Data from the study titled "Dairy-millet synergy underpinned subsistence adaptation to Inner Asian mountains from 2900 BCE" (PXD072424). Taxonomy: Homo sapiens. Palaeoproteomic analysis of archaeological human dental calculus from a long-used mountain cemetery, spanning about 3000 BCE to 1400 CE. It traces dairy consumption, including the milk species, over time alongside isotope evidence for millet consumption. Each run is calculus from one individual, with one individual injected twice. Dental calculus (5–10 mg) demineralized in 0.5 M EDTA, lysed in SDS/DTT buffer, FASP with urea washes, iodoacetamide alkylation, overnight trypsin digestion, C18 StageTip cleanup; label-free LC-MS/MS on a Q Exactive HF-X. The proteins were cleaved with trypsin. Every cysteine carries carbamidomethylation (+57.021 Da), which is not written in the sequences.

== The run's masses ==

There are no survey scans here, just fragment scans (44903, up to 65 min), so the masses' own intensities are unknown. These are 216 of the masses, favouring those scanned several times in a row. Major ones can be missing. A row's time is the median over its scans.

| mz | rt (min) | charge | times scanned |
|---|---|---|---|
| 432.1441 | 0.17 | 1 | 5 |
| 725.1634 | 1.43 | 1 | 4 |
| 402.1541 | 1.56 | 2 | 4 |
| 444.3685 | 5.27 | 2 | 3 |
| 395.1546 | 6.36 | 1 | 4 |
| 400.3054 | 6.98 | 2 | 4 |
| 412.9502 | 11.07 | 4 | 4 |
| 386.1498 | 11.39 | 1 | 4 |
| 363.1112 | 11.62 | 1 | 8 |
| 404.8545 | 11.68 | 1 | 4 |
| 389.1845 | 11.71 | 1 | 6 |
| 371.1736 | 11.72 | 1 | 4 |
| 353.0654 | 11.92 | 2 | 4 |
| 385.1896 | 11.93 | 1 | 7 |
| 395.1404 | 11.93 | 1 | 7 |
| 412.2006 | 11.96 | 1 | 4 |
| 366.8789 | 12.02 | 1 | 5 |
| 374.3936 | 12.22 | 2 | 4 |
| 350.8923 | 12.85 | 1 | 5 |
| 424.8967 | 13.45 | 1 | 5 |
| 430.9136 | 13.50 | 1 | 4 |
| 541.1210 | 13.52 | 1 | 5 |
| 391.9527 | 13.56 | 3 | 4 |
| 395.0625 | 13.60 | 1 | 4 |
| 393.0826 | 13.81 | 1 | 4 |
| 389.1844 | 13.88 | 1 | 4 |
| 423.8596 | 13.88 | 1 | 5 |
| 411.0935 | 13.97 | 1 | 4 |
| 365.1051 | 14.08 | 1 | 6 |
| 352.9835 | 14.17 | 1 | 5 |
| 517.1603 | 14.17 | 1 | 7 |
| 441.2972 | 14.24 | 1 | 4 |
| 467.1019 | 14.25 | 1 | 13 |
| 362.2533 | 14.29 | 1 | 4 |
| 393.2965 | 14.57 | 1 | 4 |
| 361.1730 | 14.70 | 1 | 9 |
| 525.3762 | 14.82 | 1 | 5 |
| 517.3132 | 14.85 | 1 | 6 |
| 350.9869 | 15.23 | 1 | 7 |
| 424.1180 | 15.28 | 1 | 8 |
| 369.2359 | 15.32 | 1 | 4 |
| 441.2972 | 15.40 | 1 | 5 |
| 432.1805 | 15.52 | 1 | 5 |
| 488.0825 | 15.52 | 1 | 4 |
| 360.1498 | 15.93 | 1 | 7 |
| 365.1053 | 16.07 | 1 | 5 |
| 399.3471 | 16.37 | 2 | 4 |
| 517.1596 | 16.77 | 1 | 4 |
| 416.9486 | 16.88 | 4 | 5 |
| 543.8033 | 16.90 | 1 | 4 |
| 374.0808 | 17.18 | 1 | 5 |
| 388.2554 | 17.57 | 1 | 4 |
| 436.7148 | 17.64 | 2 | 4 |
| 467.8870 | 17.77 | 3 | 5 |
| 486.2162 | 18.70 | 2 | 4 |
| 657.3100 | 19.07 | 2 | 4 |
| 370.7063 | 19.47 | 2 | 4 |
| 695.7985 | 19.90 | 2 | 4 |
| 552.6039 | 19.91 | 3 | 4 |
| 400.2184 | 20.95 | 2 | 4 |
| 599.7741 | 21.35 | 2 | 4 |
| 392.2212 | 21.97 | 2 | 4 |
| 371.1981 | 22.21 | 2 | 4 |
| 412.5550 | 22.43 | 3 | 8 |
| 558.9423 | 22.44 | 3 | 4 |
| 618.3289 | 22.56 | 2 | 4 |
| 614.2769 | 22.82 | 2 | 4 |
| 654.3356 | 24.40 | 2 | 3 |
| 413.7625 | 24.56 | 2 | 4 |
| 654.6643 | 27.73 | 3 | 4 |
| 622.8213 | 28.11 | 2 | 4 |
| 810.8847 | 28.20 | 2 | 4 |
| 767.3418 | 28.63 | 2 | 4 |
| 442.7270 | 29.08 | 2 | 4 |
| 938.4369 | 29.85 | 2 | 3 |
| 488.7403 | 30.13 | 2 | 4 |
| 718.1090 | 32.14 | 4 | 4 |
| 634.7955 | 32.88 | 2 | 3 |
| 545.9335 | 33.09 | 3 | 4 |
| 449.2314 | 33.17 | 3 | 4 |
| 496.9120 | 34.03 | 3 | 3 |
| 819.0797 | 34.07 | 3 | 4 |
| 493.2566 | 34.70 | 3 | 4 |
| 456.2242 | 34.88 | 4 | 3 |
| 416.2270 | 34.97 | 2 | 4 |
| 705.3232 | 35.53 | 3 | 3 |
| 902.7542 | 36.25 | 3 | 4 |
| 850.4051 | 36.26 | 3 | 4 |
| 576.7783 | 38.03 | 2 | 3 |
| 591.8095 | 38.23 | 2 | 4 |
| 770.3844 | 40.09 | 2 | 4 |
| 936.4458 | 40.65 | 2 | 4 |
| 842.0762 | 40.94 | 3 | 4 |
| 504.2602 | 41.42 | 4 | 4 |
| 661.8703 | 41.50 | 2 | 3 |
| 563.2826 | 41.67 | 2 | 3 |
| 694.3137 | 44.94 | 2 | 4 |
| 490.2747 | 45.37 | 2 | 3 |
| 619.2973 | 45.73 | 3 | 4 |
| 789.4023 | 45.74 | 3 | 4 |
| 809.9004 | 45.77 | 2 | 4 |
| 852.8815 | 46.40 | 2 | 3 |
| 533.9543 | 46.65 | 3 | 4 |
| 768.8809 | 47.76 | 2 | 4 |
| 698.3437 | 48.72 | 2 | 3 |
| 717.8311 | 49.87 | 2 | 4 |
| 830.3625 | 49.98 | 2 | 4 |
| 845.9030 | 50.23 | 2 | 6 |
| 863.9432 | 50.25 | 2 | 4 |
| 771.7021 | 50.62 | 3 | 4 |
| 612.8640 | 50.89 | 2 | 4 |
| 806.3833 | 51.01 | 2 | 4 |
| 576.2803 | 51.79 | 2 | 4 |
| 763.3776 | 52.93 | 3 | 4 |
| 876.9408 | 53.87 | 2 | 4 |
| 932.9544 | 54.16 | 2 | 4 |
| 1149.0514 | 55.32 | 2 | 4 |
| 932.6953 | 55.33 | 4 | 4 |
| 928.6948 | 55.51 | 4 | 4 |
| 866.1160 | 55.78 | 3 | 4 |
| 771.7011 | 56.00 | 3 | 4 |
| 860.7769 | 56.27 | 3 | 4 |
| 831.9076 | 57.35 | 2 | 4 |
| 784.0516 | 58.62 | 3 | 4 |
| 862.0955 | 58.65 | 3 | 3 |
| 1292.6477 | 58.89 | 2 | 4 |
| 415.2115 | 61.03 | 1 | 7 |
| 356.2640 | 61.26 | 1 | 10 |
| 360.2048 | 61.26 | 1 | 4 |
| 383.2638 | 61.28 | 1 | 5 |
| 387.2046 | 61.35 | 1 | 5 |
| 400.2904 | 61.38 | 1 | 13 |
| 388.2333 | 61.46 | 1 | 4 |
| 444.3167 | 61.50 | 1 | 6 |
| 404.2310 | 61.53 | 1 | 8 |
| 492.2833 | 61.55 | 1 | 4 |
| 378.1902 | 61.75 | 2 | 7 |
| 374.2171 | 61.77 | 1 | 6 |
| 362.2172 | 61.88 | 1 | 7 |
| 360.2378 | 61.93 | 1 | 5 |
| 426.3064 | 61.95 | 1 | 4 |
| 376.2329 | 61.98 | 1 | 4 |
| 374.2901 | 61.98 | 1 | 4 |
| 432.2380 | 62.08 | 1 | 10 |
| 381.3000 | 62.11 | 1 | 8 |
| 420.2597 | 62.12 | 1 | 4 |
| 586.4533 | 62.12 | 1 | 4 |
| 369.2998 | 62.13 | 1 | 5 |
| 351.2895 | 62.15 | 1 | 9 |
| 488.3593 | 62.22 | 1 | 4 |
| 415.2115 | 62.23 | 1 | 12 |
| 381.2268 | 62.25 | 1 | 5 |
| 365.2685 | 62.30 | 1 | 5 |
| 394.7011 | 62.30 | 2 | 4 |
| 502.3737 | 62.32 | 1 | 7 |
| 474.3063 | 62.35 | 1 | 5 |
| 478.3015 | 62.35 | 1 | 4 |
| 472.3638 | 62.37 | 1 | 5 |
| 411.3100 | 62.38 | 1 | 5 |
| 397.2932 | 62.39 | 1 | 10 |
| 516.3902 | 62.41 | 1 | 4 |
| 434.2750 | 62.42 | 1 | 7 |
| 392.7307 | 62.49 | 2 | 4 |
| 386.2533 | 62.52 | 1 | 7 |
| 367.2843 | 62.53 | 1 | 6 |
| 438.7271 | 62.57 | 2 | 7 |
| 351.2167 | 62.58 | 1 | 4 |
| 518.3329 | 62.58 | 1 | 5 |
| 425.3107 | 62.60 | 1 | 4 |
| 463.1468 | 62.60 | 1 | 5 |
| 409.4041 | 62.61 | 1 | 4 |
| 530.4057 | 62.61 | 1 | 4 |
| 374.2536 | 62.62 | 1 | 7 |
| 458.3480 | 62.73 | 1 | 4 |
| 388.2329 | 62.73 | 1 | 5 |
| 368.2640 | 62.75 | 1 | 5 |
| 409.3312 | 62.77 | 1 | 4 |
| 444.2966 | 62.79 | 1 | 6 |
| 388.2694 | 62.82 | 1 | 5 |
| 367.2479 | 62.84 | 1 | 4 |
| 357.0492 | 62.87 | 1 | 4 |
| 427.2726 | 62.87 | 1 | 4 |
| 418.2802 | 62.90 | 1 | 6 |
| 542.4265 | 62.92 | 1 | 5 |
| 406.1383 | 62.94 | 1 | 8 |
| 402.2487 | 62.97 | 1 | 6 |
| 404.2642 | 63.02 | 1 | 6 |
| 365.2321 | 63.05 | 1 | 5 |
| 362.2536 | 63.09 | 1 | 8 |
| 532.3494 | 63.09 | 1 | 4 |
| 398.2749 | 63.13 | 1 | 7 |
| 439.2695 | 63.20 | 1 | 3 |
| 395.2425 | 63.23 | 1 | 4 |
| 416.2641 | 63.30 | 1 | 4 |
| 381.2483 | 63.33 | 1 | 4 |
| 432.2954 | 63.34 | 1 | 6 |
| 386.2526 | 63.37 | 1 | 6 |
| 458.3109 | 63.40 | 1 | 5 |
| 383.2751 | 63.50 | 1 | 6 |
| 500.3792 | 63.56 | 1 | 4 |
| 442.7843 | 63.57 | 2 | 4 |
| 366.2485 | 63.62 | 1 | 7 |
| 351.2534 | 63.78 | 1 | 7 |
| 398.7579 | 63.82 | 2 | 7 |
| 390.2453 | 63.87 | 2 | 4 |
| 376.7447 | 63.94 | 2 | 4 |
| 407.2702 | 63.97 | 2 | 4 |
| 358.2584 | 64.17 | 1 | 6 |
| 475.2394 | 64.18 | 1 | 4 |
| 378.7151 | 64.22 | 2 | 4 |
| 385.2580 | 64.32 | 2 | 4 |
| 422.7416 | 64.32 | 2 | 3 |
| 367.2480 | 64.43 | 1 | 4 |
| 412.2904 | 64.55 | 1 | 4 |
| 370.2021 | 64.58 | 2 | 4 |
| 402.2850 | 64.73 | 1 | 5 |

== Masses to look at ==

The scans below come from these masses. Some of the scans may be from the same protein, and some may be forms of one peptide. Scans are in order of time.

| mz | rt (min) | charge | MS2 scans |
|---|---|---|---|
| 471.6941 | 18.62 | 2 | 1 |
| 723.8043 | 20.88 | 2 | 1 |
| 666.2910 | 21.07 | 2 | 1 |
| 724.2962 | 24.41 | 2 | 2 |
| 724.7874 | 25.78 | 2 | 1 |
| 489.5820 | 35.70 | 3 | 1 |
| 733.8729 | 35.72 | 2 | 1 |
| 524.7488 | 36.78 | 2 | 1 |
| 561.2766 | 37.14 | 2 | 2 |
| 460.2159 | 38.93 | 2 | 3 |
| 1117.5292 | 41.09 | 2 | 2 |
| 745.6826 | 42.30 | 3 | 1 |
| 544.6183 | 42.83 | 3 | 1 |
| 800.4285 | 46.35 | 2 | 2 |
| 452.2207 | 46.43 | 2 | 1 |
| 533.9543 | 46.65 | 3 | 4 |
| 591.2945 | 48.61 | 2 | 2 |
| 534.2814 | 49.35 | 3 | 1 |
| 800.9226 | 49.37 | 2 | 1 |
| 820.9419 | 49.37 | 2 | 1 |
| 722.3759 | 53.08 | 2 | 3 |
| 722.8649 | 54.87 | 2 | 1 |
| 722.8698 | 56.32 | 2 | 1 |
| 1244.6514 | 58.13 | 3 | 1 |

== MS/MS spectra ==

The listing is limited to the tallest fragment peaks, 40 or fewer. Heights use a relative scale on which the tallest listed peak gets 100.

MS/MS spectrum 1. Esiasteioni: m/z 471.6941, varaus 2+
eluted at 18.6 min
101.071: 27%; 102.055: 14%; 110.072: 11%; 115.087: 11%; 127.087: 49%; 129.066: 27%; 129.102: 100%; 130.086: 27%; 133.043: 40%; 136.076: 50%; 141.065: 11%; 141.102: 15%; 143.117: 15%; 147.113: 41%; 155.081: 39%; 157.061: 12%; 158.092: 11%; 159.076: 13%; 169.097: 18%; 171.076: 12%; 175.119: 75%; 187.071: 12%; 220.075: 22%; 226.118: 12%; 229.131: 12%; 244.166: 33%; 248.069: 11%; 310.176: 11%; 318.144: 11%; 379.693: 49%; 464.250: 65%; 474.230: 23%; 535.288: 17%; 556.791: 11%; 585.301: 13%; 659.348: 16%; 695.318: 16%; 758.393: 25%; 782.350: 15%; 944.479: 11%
Peptide candidates:
* CSCAPGYK [99%]
Matched peaks: 129.102 [y1-H2O+], 130.086 [y1-NH3+], 133.043 [a1+], 136.076 [imm(Y)], 147.113 [y1+], 220.075 [a2+], 226.118 [internal APG], 248.069 [b2+], 310.176 [y2+], 318.144 [internal PGY], 464.250 [y4+], 535.288 [y5+], 695.318 [y6+], 782.350 [y7+]

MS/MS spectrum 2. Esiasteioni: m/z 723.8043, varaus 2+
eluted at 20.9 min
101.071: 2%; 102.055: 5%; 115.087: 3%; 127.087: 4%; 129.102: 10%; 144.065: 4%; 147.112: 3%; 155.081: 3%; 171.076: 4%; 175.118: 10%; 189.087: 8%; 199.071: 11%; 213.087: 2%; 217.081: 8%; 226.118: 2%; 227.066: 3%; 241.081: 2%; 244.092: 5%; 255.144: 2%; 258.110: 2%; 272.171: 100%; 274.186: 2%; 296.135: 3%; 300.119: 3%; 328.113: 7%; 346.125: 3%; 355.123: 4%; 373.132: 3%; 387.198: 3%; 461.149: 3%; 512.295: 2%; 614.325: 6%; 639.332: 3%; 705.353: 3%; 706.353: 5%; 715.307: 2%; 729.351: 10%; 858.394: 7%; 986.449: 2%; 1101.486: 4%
Peptide candidates:
* DTEDQEDQVDPR [99%]
Matched peaks: 101.071 [imm(Q)], 102.055 [imm(E)], 175.118 [y1+], 189.087 [a2+], 199.071 [b2-H2O+], 213.087 [internal DP], 217.081 [b2+], 244.092 [internal DQ], 255.144 [y2-NH3+], 258.110 [internal QE], 272.171 [y2+], 328.113 [b3-H2O+], 346.125 [b3+], 355.123 [internal EDQ-H2O], 373.132 [internal EDQ], 387.198 [y3+], 461.149 [b4+], 614.325 [y5+], 729.351 [y6+], 858.394 [y7+], 986.449 [y8+], 1101.486 [y9+]

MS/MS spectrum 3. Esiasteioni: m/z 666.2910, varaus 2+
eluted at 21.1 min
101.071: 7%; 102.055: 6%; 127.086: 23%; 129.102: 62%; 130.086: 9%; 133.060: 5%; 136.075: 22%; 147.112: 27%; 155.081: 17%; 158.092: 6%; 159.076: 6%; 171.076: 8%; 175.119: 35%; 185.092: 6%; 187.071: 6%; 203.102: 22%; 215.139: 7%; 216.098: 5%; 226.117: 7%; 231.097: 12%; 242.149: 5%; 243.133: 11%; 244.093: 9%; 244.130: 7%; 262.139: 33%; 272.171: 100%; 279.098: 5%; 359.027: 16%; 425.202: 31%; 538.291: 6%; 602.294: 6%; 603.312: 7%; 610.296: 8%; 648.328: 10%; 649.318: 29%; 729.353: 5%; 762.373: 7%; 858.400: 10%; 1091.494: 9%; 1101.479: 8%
Compared with scan 2, this peptide measures about 115.03 Da lighter. Shared peaks include scan 2's y1+, y2+, y6+, y7+ and y9+. Shifted by that mass: that scan's b3+ to 231.097 (b2+ here).
Peptide candidates:
* TEDQEDQVDPR [99%]
Matched peaks: 101.071 [imm(Q)], 102.055 [imm(E)], 158.092 [y1-NH3+], 175.119 [y1+], 203.102 [a2+], 231.097 [b2+], 272.171 [y2+], 729.353 [y6+], 858.400 [y7+], 1101.479 [y9+]

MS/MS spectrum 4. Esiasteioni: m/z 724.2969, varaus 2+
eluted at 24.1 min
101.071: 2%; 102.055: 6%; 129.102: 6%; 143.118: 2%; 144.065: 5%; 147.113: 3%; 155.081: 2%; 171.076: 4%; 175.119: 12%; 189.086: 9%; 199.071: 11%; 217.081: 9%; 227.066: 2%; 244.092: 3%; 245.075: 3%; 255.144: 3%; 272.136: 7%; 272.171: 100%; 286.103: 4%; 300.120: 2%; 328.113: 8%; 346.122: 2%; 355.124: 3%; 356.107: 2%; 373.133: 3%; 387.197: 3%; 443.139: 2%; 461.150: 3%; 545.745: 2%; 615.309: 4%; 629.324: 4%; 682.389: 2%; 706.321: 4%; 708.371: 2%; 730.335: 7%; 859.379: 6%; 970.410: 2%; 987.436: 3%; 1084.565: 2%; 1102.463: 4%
Relative to scan 2, the neutral mass is about 0.99 Da heavier. Shared peaks include scan 2's b2+, b3+, b4+, y1+, y2+ and y3+. Moved by the same mass: that scan's y5+ to 615.309, y6+ to 730.335, y7+ to 859.379, y8+ to 987.436, y9+ to 1102.463.
Peptide candidates:
* DTEDQEDQ[Deamidated]VDPR [98%]
Matched peaks: 101.071 [imm(Q)], 102.055 [imm(E)], 175.119 [y1+], 189.086 [a2+], 199.071 [b2-H2O+], 217.081 [b2+], 227.066 [internal ED-H2O], 244.092 [internal DQ], 245.075 [internal ED], 255.144 [y2-NH3+], 272.171 [y2+], 328.113 [b3-H2O+], 346.122 [b3+], 355.124 [internal EDQ-H2O], 373.133 [internal EDQ], 387.197 [y3+], 443.139 [b4-H2O+], 461.150 [b4+], 615.309 [y5+], 730.335 [y6+], 859.379 [y7+], 970.410 [y8-NH3+], 987.436 [y8+], 1102.463 [y9+]

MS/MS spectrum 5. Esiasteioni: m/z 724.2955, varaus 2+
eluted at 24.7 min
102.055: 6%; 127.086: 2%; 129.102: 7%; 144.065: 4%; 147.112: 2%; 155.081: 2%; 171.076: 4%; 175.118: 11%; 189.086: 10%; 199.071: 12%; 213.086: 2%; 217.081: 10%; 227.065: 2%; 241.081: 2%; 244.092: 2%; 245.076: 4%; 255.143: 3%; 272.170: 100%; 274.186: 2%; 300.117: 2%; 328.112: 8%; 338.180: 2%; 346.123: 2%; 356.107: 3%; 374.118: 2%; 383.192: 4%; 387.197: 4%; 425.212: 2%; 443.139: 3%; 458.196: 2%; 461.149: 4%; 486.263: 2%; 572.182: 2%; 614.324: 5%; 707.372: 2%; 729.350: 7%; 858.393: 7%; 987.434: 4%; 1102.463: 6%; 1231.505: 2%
The same precursor as scan 4. A modification may sit on another residue here, which would move the fragments between the two sites. The peaks in common include that scan's b2+, b3+, b4+, y1+, y2+, y3+, y8+ and y9+.
Peptide candidates:
* DTEDQ[Deamidated]EDQVDPR [99%]
Matched peaks: 102.055 [imm(E)], 175.118 [y1+], 189.086 [a2+], 199.071 [b2-H2O+], 213.086 [internal DP], 217.081 [b2+], 227.065 [internal ED-H2O], 244.092 [internal DQ], 245.076 [internal ED], 255.143 [y2-NH3+], 272.170 [y2+], 328.112 [b3-H2O+], 346.123 [b3+], 356.107 [internal EDQ[Deamidated]-H2O], 374.118 [internal EDQ[Deamidated]], 387.197 [y3+], 443.139 [b4-H2O+], 461.149 [b4+], 486.263 [y4+], 572.182 [b5-H2O+], 614.324 [y5+], 729.350 [y6+], 858.393 [y7+], 987.434 [y8+], 1102.463 [y9+], 1231.505 [y10+]

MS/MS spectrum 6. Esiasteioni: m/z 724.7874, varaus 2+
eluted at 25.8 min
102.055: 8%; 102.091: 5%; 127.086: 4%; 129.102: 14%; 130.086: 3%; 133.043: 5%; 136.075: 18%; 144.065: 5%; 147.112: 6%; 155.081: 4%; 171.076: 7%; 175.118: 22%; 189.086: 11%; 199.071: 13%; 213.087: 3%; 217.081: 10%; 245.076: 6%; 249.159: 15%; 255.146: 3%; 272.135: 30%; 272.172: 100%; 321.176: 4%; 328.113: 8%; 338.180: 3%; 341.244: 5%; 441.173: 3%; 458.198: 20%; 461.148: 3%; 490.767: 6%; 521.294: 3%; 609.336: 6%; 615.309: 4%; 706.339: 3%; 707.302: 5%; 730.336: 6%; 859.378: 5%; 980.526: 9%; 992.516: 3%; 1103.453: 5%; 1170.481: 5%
Against scan 4, the neutral mass is about 0.98 Da heavier. Recurring here: scan 4's b2+, b4+, y1+, y2+, y5+, y6+ and y7+. Moved by the same mass: scan 4's y9+ to 1103.453.
Peptide candidates:
* DTEDQ[Deamidated]EDQ[Deamidated]VDPR [99%]
Matched peaks: 102.055 [imm(E)], 175.118 [y1+], 189.086 [a2+], 199.071 [b2-H2O+], 213.087 [internal DP], 217.081 [b2+], 245.076 [internal ED], 255.146 [y2-NH3+], 272.172 [y2+], 328.113 [b3-H2O+], 461.148 [b4+], 615.309 [y5+], 730.336 [y6+], 859.378 [y7+], 1103.453 [y9+]

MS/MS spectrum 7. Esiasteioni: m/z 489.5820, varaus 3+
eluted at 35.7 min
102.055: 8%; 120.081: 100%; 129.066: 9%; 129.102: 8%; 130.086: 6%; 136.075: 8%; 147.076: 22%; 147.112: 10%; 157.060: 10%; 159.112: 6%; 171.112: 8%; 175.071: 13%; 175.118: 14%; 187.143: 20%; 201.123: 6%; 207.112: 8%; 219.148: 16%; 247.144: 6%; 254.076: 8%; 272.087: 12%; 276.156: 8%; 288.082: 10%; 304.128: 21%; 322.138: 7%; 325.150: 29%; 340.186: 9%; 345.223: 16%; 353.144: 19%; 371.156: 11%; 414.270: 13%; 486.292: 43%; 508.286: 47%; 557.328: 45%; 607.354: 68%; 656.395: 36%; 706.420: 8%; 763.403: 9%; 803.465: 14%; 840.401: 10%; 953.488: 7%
Peptide candidates:
* LGDDLLQ[Deamidated]CHPAVK [85%]
Matched peaks: 129.102 [y1-H2O+], 130.086 [y1-NH3+], 147.112 [y1+], 159.112 [y3++], 171.112 [b2+], 414.270 [y4+], 840.401 [y7+], 953.488 [y8+]

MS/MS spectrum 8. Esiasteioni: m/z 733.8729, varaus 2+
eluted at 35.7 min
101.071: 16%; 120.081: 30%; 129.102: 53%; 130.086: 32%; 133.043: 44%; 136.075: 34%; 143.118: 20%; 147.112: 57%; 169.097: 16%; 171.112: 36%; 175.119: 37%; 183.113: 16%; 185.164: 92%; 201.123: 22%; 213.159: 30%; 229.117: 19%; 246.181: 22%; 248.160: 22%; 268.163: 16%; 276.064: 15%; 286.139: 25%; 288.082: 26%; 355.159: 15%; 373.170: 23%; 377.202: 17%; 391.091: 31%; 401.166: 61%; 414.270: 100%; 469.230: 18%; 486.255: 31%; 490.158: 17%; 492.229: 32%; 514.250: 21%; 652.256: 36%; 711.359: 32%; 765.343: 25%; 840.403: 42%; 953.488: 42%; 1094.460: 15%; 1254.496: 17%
Same neutral mass as scan 7, in a different charge state and at about the same time. Recurring here: scan 7's b2+, y1+, y4+, y7+ and y8+.
Peptide candidates:
* LGDDLLQ[Deamidated]CHPAVK [99%]
Matched peaks: 129.102 [y1-H2O+], 130.086 [y1-NH3+], 133.043 [imm(C(cam))], 143.118 [a2+], 147.112 [y1+], 171.112 [b2+], 246.181 [y2+], 268.163 [internal PAV], 286.139 [b3+], 288.082 [internal GDD], 373.170 [a4+], 401.166 [b4+], 414.270 [y4+], 486.255 [a5+], 514.250 [b5+], 711.359 [y6+], 840.403 [y7+], 953.488 [y8+]

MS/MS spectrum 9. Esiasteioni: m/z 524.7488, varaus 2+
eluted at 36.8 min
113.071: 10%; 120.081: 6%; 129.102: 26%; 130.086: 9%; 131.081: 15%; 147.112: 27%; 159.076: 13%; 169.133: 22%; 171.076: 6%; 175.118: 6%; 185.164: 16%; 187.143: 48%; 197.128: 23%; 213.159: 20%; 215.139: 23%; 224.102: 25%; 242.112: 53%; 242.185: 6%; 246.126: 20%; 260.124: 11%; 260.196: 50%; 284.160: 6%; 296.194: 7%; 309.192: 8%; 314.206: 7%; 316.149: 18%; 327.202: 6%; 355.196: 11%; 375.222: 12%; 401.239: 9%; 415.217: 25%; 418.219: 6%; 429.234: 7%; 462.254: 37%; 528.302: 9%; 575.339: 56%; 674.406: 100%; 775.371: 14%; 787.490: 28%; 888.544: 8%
Peptide candidates:
* CLEEVGWR [40%]
Matched peaks: 175.118 [y1+], 246.126 [a2+], 418.219 [y3+], 775.371 [y6+]

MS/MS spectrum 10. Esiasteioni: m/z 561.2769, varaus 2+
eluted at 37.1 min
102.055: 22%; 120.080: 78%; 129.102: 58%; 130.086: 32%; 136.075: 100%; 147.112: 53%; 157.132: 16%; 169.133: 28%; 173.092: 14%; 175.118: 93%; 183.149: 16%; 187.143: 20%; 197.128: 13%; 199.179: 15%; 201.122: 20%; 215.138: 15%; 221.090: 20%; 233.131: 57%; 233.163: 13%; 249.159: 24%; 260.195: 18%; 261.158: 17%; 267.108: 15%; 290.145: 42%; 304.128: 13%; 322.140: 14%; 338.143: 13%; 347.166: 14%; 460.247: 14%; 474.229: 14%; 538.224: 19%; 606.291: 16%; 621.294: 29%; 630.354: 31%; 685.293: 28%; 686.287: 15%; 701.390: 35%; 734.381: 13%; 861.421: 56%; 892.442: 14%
Peptide candidates:
* M[Oxidation]LCAGILGDR [99%]
Matched peaks: 175.118 [y1+], 197.128 [b2-CH4SO+], 233.131 [a2+], 290.145 [y2+], 347.166 [y3+], 460.247 [y4+], 630.354 [y6+], 701.390 [y7+], 861.421 [y8+]

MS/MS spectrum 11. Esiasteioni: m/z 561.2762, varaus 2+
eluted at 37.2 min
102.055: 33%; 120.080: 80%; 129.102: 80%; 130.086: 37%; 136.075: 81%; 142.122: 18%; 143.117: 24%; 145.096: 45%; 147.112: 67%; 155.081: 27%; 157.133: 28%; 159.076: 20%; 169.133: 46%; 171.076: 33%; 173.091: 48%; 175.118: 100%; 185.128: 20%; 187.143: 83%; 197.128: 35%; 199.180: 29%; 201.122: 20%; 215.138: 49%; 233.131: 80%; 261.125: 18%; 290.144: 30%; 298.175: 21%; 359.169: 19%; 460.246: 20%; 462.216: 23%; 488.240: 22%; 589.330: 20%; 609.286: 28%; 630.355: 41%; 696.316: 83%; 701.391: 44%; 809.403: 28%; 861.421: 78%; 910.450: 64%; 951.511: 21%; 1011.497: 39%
The same precursor as scan 10 and at about the same time. The peaks in common include that scan's y1+, y2+, y4+, y6+, y7+ and y8+.
Peptide candidates:
* M[Oxidation]LCAGILGDR [99%]
Matched peaks: 175.118 [y1+], 197.128 [b2-CH4SO+], 233.131 [a2+], 261.125 [b2+], 290.144 [y2+], 460.246 [y4+], 630.355 [y6+], 701.391 [y7+], 861.421 [y8+]

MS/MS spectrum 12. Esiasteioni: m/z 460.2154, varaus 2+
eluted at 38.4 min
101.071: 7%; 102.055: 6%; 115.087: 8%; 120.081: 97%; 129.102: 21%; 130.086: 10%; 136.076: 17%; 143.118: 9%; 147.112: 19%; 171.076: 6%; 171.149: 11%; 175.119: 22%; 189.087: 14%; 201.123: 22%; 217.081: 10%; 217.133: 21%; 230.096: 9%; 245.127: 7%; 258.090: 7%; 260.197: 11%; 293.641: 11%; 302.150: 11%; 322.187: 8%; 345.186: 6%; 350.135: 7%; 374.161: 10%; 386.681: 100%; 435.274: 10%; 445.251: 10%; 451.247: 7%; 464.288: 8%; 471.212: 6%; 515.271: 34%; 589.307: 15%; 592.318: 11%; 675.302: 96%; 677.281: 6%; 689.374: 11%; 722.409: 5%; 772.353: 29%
Peptide candidates:
* FPCGRPW [95%]
Matched peaks: 120.081 [imm(F)], 217.133 [a2+], 230.096 [internal PC-CO], 245.127 [b2+], 258.090 [internal PC], 302.150 [y2+], 374.161 [internal CGR], 386.681 [y6++], 471.212 [internal PCGR], 515.271 [y4+], 675.302 [y5+], 772.353 [y6+]

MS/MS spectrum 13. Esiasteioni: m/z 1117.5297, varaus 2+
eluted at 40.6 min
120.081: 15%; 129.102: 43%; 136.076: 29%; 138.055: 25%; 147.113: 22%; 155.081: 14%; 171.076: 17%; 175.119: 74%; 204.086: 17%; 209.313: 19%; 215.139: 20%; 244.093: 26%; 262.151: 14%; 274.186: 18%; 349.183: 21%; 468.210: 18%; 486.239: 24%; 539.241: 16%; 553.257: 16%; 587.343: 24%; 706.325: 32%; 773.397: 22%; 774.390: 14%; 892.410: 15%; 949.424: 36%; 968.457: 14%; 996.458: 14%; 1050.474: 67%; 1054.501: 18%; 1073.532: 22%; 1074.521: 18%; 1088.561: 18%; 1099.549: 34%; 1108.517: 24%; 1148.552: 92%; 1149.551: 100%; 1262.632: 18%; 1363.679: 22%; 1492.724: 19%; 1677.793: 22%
Peptide candidates:
* ELN[Deamidated]QAGQETLVTGWGYHSSR [65%]
* ELNQ[Deamidated]AGQETLVTGWGYHSSR [35%]
The fragments leave the site open.
Matched peaks for the leading candidate: 136.076 [imm(Y)], 175.119 [y1+], 215.139 [a2+], 244.093 [internal N[Deamidated]Q], 262.151 [y2+], 349.183 [y3+], 468.210 [b4-H2O+], 486.239 [y4+], 539.241 [b5-H2O+], 706.325 [y6+], 892.410 [y7+], 949.424 [y8+], 996.458 [y18++], 1050.474 [y9+], 1108.517 [parent-H2O++], 1149.551 [y10+], 1262.632 [y11+], 1363.679 [y12+], 1492.724 [y13+], 1677.793 [y15+]

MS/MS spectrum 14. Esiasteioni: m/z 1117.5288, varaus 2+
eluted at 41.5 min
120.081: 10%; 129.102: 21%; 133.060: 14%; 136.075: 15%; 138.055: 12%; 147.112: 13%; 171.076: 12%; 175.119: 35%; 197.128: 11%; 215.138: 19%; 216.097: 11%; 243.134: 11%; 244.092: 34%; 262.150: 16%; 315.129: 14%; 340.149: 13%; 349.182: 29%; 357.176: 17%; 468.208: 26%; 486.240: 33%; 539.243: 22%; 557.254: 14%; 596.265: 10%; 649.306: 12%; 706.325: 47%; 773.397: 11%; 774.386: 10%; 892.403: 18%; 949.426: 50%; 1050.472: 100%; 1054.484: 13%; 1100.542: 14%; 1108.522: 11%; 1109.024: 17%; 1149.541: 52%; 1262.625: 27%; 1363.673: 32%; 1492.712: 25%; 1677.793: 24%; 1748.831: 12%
Peptide candidates:
* ELNQ[Deamidated]AGQETLVTGWGYHSSR [70%]
* ELN[Deamidated]QAGQETLVTGWGYHSSR [30%]
The fragments leave the site open.
Matched peaks for the leading candidate: 136.075 [imm(Y)], 175.119 [y1+], 215.138 [a2+], 216.097 [internal NQ[Deamidated]-CO], 243.134 [b2+], 244.092 [internal NQ[Deamidated]], 262.150 [y2+], 315.129 [internal NQ[Deamidated]A], 340.149 [b3-NH3+], 349.182 [y3+], 357.176 [b3+], 468.208 [b4-H2O+], 486.240 [y4+], 539.243 [b5-H2O+], 557.254 [b5+], 596.265 [b6-H2O+], 649.306 [y5+], 706.325 [y6+], 892.403 [y7+], 949.426 [y8+], 1050.472 [y9+], 1108.522 [parent-H2O++], 1109.024 [parent-H2O++ isotope], 1149.541 [y10+], 1262.625 [y11+], 1363.673 [y12+], 1492.712 [y13+], 1677.793 [y15+]

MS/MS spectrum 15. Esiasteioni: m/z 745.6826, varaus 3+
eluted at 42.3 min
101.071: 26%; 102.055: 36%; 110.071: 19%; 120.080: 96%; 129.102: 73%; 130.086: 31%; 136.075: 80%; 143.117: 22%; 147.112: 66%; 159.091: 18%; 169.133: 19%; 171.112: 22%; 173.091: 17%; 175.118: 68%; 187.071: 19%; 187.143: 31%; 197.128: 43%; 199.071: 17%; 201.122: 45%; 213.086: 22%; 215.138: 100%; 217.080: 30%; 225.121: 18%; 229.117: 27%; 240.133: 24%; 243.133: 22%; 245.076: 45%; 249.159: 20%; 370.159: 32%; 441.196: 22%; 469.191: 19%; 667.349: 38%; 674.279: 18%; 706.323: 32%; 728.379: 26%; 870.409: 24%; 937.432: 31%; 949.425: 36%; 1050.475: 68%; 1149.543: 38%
Peptide candidates:
* ELN[Deamidated]Q[Deamidated]AGQETLVTGWGYHSSR [70%]
* ELN[Deamidated]QAGQ[Deamidated]ETLVTGWGYHSSR [5%]
* ELNQ[Deamidated]AGQ[Deamidated]ETLVTGWGYHSSR [5%]
The fragments leave the site open.
Matched peaks for the leading candidate: 101.071 [imm(Q)], 102.055 [a1+], 110.071 [imm(H)], 136.075 [imm(Y)], 159.091 [imm(W)], 175.118 [y1+], 215.138 [a2+], 225.121 [b2-H2O+], 243.133 [b2+], 469.191 [b4-H2O+], 706.323 [y6+], 949.425 [y8+], 1050.475 [y9+], 1149.543 [y10+]

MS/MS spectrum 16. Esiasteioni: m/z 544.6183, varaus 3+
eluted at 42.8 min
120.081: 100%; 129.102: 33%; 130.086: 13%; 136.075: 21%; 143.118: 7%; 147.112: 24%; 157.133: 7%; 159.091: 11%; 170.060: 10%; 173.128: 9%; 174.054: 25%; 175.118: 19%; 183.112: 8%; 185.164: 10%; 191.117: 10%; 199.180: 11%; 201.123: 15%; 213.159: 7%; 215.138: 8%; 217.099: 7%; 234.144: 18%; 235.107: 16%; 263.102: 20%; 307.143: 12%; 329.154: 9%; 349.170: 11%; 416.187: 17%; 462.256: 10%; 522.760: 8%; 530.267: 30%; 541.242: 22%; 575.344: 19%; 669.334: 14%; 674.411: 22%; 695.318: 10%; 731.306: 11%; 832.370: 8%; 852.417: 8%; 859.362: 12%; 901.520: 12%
Peptide candidates:
* RGDSPW[Dioxidation]QVVLLDSK [90%]
Matched peaks: 129.102 [y1-H2O+], 130.086 [y1-NH3+], 147.112 [y1+], 159.091 [imm(W)], 234.144 [y2+], 329.154 [b3+], 349.170 [y3+], 416.187 [b4+], 462.256 [y4+], 575.344 [y5+], 674.411 [y6+], 731.306 [b6+], 859.362 [b7+], 901.520 [y8+]

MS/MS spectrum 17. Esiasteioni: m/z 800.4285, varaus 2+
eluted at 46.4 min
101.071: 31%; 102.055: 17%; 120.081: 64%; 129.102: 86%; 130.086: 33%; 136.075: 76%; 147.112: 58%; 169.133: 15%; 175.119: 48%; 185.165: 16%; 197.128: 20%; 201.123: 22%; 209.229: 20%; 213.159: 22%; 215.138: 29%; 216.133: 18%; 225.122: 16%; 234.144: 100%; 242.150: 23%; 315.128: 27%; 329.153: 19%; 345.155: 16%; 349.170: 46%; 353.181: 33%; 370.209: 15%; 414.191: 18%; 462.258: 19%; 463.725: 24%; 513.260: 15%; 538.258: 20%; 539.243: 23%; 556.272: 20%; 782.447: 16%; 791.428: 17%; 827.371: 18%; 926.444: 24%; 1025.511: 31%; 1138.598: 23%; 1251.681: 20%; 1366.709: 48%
Against scan 16, this peptide measures about 31.99 Da lighter. Recurring here: that scan's b3+, y1+, y2+, y3+ and y4+. Moved by the same mass: scan 16's b7+ to 827.371.
Peptide candidates:
* RGDSPWQVVLLDSK [99%]
Matched peaks: 101.071 [imm(Q)], 129.102 [y1-H2O+], 130.086 [y1-NH3+], 147.112 [y1+], 185.165 [internal VL-CO], 213.159 [internal VL], 216.133 [y2-H2O+], 234.144 [y2+], 329.153 [b3+], 349.170 [y3+], 414.191 [b7++], 462.258 [y4+], 463.725 [b8++], 513.260 [b9++], 827.371 [b7+], 926.444 [b8+], 1025.511 [b9+], 1138.598 [b10+], 1251.681 [b11+], 1366.709 [b12+]

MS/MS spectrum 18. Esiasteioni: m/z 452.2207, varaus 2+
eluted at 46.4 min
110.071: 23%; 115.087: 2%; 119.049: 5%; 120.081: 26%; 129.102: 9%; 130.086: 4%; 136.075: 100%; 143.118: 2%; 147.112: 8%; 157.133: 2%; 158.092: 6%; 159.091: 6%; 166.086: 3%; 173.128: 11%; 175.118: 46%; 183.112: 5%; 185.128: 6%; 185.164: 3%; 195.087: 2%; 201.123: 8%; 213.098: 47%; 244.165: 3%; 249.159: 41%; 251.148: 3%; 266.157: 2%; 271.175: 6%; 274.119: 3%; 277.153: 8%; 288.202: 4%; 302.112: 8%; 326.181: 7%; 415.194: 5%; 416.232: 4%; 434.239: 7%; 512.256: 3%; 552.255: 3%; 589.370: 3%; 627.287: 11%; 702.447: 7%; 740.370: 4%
Peptide candidates:
* YLDWIHG [99%]
Matched peaks: 110.071 [imm(H)], 136.075 [imm(Y)], 159.091 [imm(W)], 195.087 [y2-H2O+], 213.098 [y2+], 249.159 [a2+], 251.148 [internal IH], 274.119 [internal DW-CO], 277.153 [b2+], 302.112 [internal DW], 326.181 [y3+], 415.194 [internal LDW], 512.256 [y4+], 552.255 [internal DWIH], 627.287 [y5+], 740.370 [y6+]

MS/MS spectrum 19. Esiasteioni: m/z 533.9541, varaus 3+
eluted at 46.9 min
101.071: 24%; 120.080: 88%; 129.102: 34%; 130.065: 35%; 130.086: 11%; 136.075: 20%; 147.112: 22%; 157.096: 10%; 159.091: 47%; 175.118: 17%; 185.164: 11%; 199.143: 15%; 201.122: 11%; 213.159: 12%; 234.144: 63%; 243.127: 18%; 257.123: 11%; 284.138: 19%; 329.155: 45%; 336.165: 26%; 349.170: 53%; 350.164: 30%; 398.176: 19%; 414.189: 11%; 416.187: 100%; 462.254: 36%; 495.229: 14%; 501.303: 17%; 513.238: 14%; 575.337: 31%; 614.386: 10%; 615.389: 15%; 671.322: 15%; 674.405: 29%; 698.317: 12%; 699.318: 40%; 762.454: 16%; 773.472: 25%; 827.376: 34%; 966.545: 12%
The same neutral mass as scan 17, at another charge. Recurring here: scan 17's b3+, b7+, b7++, y1+, y2+, y3+ and y4+.
Peptide candidates:
* RGDSPWQVVLLDSK [99%]
Matched peaks: 101.071 [imm(Q)], 129.102 [y1-H2O+], 130.086 [y1-NH3+], 147.112 [y1+], 159.091 [imm(W)], 185.164 [internal VL-CO], 199.143 [internal VV], 213.159 [internal VL], 234.144 [y2+], 257.123 [b5++], 284.138 [internal PW], 329.155 [b3+], 349.170 [y3+], 350.164 [b6++], 398.176 [b4-H2O+], 414.189 [b7++], 416.187 [b4+], 462.254 [y4+], 495.229 [b5-H2O+], 513.238 [b5+], 575.337 [y5+], 671.322 [a6+], 674.405 [y6+], 699.318 [b6+], 773.472 [y7+], 827.376 [b7+]

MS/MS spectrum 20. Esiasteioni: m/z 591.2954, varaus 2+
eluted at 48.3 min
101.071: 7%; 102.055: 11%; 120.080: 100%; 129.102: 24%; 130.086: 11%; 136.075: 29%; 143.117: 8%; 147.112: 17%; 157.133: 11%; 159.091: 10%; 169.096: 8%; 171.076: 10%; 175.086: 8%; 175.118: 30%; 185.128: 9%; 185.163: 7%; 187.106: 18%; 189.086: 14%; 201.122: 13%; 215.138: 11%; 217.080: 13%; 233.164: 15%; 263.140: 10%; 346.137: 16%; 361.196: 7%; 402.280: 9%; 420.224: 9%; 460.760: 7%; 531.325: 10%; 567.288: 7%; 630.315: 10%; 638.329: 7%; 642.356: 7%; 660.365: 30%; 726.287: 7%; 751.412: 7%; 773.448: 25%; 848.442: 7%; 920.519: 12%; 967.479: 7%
Peptide candidates:
* VDDTLAFWSK [95%]
Matched peaks: 120.080 [imm(F)], 129.102 [y1-H2O+], 130.086 [y1-NH3+], 147.112 [y1+], 159.091 [imm(W)], 187.106 [a2+], 420.224 [y3+], 567.288 [y4+], 638.329 [y5+], 751.412 [y6+], 967.479 [y8+]

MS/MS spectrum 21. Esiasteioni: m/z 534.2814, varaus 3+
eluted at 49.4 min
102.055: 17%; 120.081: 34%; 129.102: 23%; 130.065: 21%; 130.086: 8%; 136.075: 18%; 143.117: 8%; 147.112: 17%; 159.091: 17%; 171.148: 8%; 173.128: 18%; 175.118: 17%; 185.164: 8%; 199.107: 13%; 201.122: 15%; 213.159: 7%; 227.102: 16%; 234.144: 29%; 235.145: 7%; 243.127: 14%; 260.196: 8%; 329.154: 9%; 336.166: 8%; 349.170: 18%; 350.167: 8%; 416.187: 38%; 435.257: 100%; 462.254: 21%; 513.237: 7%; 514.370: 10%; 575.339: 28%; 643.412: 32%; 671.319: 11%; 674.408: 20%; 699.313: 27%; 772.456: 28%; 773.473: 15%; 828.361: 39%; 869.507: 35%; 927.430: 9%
Against scan 17, the neutral mass is about 0.98 Da heavier. The peaks in common include scan 17's b3+, y1+, y2+, y3+ and y4+. Moved by the same mass: scan 17's b7+ to 828.361, b8+ to 927.430.
Peptide candidates:
* RGDSPWQ[Deamidated]VVLLDSK [99%]
Matched peaks: 129.102 [y1-H2O+], 130.086 [y1-NH3+], 147.112 [y1+], 159.091 [imm(W)], 234.144 [y2+], 329.154 [b3+], 349.170 [y3+], 350.167 [b6++], 416.187 [b4+], 462.254 [y4+], 513.237 [b5+], 575.339 [y5+], 671.319 [a6+], 674.408 [y6+], 699.313 [b6+], 773.473 [y7+], 828.361 [b7+], 927.430 [b8+]

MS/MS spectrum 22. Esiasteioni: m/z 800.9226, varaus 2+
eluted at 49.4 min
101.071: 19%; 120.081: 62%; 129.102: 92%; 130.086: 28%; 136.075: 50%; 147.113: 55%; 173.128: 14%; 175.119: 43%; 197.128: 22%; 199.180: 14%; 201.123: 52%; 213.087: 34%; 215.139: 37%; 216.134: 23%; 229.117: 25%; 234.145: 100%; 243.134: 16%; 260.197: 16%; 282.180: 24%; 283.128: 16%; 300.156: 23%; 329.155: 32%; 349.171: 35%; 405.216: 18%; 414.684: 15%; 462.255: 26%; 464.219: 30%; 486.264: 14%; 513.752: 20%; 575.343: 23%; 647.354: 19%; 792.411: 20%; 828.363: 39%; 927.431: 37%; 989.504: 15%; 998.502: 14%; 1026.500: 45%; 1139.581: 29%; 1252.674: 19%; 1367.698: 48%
Same neutral mass as scan 21, in a different charge state and at about the same time. Shared peaks include that scan's b3+, b7+, b8+, y1+, y2+, y3+, y4+ and y5+.
Peptide candidates:
* RGDSPWQ[Deamidated]VVLLDSK [95%]
Matched peaks: 129.102 [y1-H2O+], 130.086 [y1-NH3+], 147.113 [y1+], 201.123 [internal Q[Deamidated]V-CO], 216.134 [y2-H2O+], 229.117 [internal Q[Deamidated]V], 234.145 [y2+], 329.155 [b3+], 349.171 [y3+], 414.684 [b7++], 462.255 [y4+], 464.219 [b8++], 513.752 [b9++], 575.343 [y5+], 792.411 [parent-NH3++], 828.363 [b7+], 927.431 [b8+], 998.502 [a9+], 1026.500 [b9+], 1139.581 [b10+], 1252.674 [b11+], 1367.698 [b12+]

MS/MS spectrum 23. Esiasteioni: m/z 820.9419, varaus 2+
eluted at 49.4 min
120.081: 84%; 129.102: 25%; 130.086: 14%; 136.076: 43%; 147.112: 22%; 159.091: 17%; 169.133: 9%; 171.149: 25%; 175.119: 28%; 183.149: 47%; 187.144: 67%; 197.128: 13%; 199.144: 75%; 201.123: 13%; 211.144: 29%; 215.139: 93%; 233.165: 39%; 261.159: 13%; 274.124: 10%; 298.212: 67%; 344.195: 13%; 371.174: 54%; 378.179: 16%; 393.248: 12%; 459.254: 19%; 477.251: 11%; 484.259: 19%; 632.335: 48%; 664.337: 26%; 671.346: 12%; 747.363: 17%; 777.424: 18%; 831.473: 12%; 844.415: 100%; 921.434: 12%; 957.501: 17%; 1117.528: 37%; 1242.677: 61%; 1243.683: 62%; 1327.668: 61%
Peptide candidates:
* TIVPICLPDSGLAER [99%]
Matched peaks: 175.119 [y1+], 187.144 [a2+], 197.128 [b2-H2O+], 215.139 [b2+], 371.174 [internal PIC], 393.248 [b4-H2O+], 484.259 [internal PICL], 632.335 [y6+], 664.337 [y12++], 747.363 [y7+], 844.415 [y8+], 957.501 [y9+], 1117.528 [y10+], 1327.668 [y12+]

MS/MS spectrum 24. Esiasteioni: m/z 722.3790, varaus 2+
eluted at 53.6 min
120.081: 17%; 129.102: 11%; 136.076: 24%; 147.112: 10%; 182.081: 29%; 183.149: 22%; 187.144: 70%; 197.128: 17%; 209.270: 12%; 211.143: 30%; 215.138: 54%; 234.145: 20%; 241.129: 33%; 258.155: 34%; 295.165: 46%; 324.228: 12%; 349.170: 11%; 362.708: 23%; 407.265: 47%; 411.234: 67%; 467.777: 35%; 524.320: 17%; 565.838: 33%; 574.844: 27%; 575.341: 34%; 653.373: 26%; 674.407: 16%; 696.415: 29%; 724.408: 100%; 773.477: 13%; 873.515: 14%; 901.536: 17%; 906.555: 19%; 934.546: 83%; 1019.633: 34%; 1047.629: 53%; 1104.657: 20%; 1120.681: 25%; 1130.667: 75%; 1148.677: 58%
Relative to scan 19, the neutral mass is about 156.10 Da lighter. Recurring here: that scan's y1+, y2+, y3+, y5+, y6+ and y7+.
Peptide candidates:
* GDSPWQVVLLDSK [90%]
Matched peaks: 129.102 [y1-H2O+], 147.112 [y1+], 234.145 [y2+], 349.170 [y3+], 575.341 [y5+], 674.407 [y6+], 773.477 [y7+], 901.536 [y8+]

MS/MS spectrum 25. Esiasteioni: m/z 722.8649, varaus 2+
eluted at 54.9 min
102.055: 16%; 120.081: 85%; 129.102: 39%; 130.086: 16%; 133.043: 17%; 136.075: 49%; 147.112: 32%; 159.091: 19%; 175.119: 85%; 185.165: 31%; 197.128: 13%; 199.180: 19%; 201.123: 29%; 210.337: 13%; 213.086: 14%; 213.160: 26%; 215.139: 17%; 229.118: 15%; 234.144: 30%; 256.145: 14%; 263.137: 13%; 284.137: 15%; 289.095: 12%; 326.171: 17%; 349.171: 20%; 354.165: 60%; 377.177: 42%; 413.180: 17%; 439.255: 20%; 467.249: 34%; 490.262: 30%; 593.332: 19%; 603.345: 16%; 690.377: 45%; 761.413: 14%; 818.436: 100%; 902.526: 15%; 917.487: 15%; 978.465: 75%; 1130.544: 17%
Compared with scan 24, this peptide measures about 0.97 Da heavier. Recurring here: scan 24's y1+, y2+ and y3+.
Peptide candidates:
* GDSPWQ[Deamidated]VVLLDSK [70%]
Matched peaks: 129.102 [y1-H2O+], 130.086 [y1-NH3+], 147.112 [y1+], 159.091 [imm(W)], 234.144 [y2+], 349.171 [y3+], 593.332 [y10++]

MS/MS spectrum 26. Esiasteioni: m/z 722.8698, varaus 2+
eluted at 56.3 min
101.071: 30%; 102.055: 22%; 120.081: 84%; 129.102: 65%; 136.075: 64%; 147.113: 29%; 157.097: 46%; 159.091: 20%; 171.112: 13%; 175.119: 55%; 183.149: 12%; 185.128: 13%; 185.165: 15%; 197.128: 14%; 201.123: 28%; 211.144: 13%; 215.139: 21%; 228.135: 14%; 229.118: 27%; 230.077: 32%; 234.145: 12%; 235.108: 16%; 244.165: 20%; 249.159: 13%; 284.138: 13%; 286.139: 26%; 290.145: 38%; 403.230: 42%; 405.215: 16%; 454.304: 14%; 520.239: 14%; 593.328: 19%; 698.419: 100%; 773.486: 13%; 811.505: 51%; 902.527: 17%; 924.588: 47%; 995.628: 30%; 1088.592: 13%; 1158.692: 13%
Against scan 24, this peptide measures about 0.98 Da heavier. Recurring here: that scan's y1+, y2+ and y7+. Shifted by that mass: that scan's y8+ to 902.527.
Peptide candidates:
* GDSPWQ[Deamidated]VVLLDSK [90%]
Matched peaks: 129.102 [y1-H2O+], 147.113 [y1+], 159.091 [imm(W)], 234.145 [y2+], 593.328 [y10++], 773.486 [y7+], 902.527 [y8+], 1088.592 [y9+]

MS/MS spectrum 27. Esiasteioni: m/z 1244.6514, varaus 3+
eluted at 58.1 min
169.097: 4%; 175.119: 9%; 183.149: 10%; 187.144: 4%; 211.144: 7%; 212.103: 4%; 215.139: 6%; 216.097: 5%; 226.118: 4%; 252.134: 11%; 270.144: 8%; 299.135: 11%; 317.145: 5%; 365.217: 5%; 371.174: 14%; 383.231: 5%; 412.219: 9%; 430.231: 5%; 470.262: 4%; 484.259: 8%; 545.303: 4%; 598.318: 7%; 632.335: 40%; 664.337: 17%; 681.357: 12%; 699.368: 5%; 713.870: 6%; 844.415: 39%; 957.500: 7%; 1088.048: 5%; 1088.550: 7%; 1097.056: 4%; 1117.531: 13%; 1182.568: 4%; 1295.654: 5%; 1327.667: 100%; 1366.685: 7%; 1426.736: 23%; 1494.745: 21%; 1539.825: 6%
Compared with scan 23, the neutral mass is about 2091.06 Da heavier. Shared peaks include scan 23's y1+, y6+, y8+, y9+, y10+, y12+ and y12++.
Peptide candidates:
* STTDN[Deamidated]DIALLHLAQPATLSQTIVPICLPDSGLAER [75%]
Matched peaks: 169.097 [internal PA], 175.119 [y1+], 183.149 [internal PI-CO], 187.144 [internal TL-CO], 211.144 [internal PI], 215.139 [internal TL], 216.097 [internal SQ], 226.118 [internal QP], 252.134 [internal PAT-H2O], 270.144 [internal PAT], 299.135 [internal SQT-H2O], 317.145 [internal SQT], 371.174 [internal PIC], 383.231 [internal PATL], 430.231 [internal TLSQ], 470.262 [internal PATLS], 484.259 [internal PICL], 545.303 [y5+], 598.318 [internal PATLSQ], 632.335 [y6+], 664.337 [y12++], 713.870 [y13++], 844.415 [y8+], 957.500 [y9+], 1088.048 [b21-H2O++], 1088.550 [b21-NH3++], 1097.056 [b21++], 1117.531 [y10+], 1182.568 [b11+], 1295.654 [b12+], 1327.667 [y12+], 1366.685 [b13+], 1426.736 [y13+], 1494.745 [b14+], 1539.825 [y14+]

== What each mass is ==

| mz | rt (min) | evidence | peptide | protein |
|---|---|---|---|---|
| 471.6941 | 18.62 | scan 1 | CSCAPGYK | PROC |
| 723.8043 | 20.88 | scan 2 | DTEDQEDQVDPR | PROC |
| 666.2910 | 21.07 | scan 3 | TEDQEDQVDPR | PROC |
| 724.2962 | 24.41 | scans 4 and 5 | DTEDQ[Deamidated]EDQVDPR | PROC |
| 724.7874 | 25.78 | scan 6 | DTEDQ[Deamidated]EDQ[Deamidated]VDPR | PROC |
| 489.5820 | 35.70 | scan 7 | LGDDLLQ[Deamidated]CHPAVK | PROC |
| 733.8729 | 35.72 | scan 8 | LGDDLLQ[Deamidated]CHPAVK | PROC |
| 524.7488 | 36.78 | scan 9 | CLEEVGWR (only a guess) | PROC, if the peptide is right |
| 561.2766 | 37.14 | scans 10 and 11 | M[Oxidation]LCAGILGDR | PROC |
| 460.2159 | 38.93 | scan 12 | FPCGRPW | PROC |
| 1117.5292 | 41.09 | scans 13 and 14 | ELNQ[Deamidated]AGQETLVTGWGYHSSR (site uncertain) | PROC |
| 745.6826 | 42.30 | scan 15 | ELN[Deamidated]Q[Deamidated]AGQETLVTGWGYHSSR (site uncertain) | PROC |
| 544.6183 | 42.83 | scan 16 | RGDSPW[Dioxidation]QVVLLDSK | PROC |
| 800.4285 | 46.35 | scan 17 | RGDSPWQVVLLDSK | PROC |
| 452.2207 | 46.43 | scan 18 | YLDWIHG | PROC |
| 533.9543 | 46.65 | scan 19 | RGDSPWQVVLLDSK | PROC |
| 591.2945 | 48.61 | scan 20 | VDDTLAFWSK | PROC |
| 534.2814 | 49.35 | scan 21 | RGDSPWQ[Deamidated]VVLLDSK | PROC |
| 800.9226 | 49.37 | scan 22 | RGDSPWQ[Deamidated]VVLLDSK | PROC |
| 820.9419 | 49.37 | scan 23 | TIVPICLPDSGLAER | PROC |
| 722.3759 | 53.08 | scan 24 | GDSPWQVVLLDSK | PROC |
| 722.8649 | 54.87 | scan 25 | GDSPWQ[Deamidated]VVLLDSK (uncertain) | PROC, if the peptide is right |
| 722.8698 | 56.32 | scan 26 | GDSPWQ[Deamidated]VVLLDSK | PROC |
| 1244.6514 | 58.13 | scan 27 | STTDN[Deamidated]DIALLHLAQPATLSQTIVPICLPDSGLAER (uncertain) | PROC, if the peptide is right |

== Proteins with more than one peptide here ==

- Scans 1, 2, 3, 4, 5, 6, 7, 8, 10, 11, 12, 13, 14, 15, 16, 17, 18, 19, 20, 21, 22, 23, 24 and 26: 12 peptides of Vitamin K-dependent protein C (PROC, P04070). These scans cover residues 76-85, 160-187, 200-211, 220-233, 314-348, 385-394 and 441-447 of its 461 residues. Scans 9, 25 and 27 may belong here too.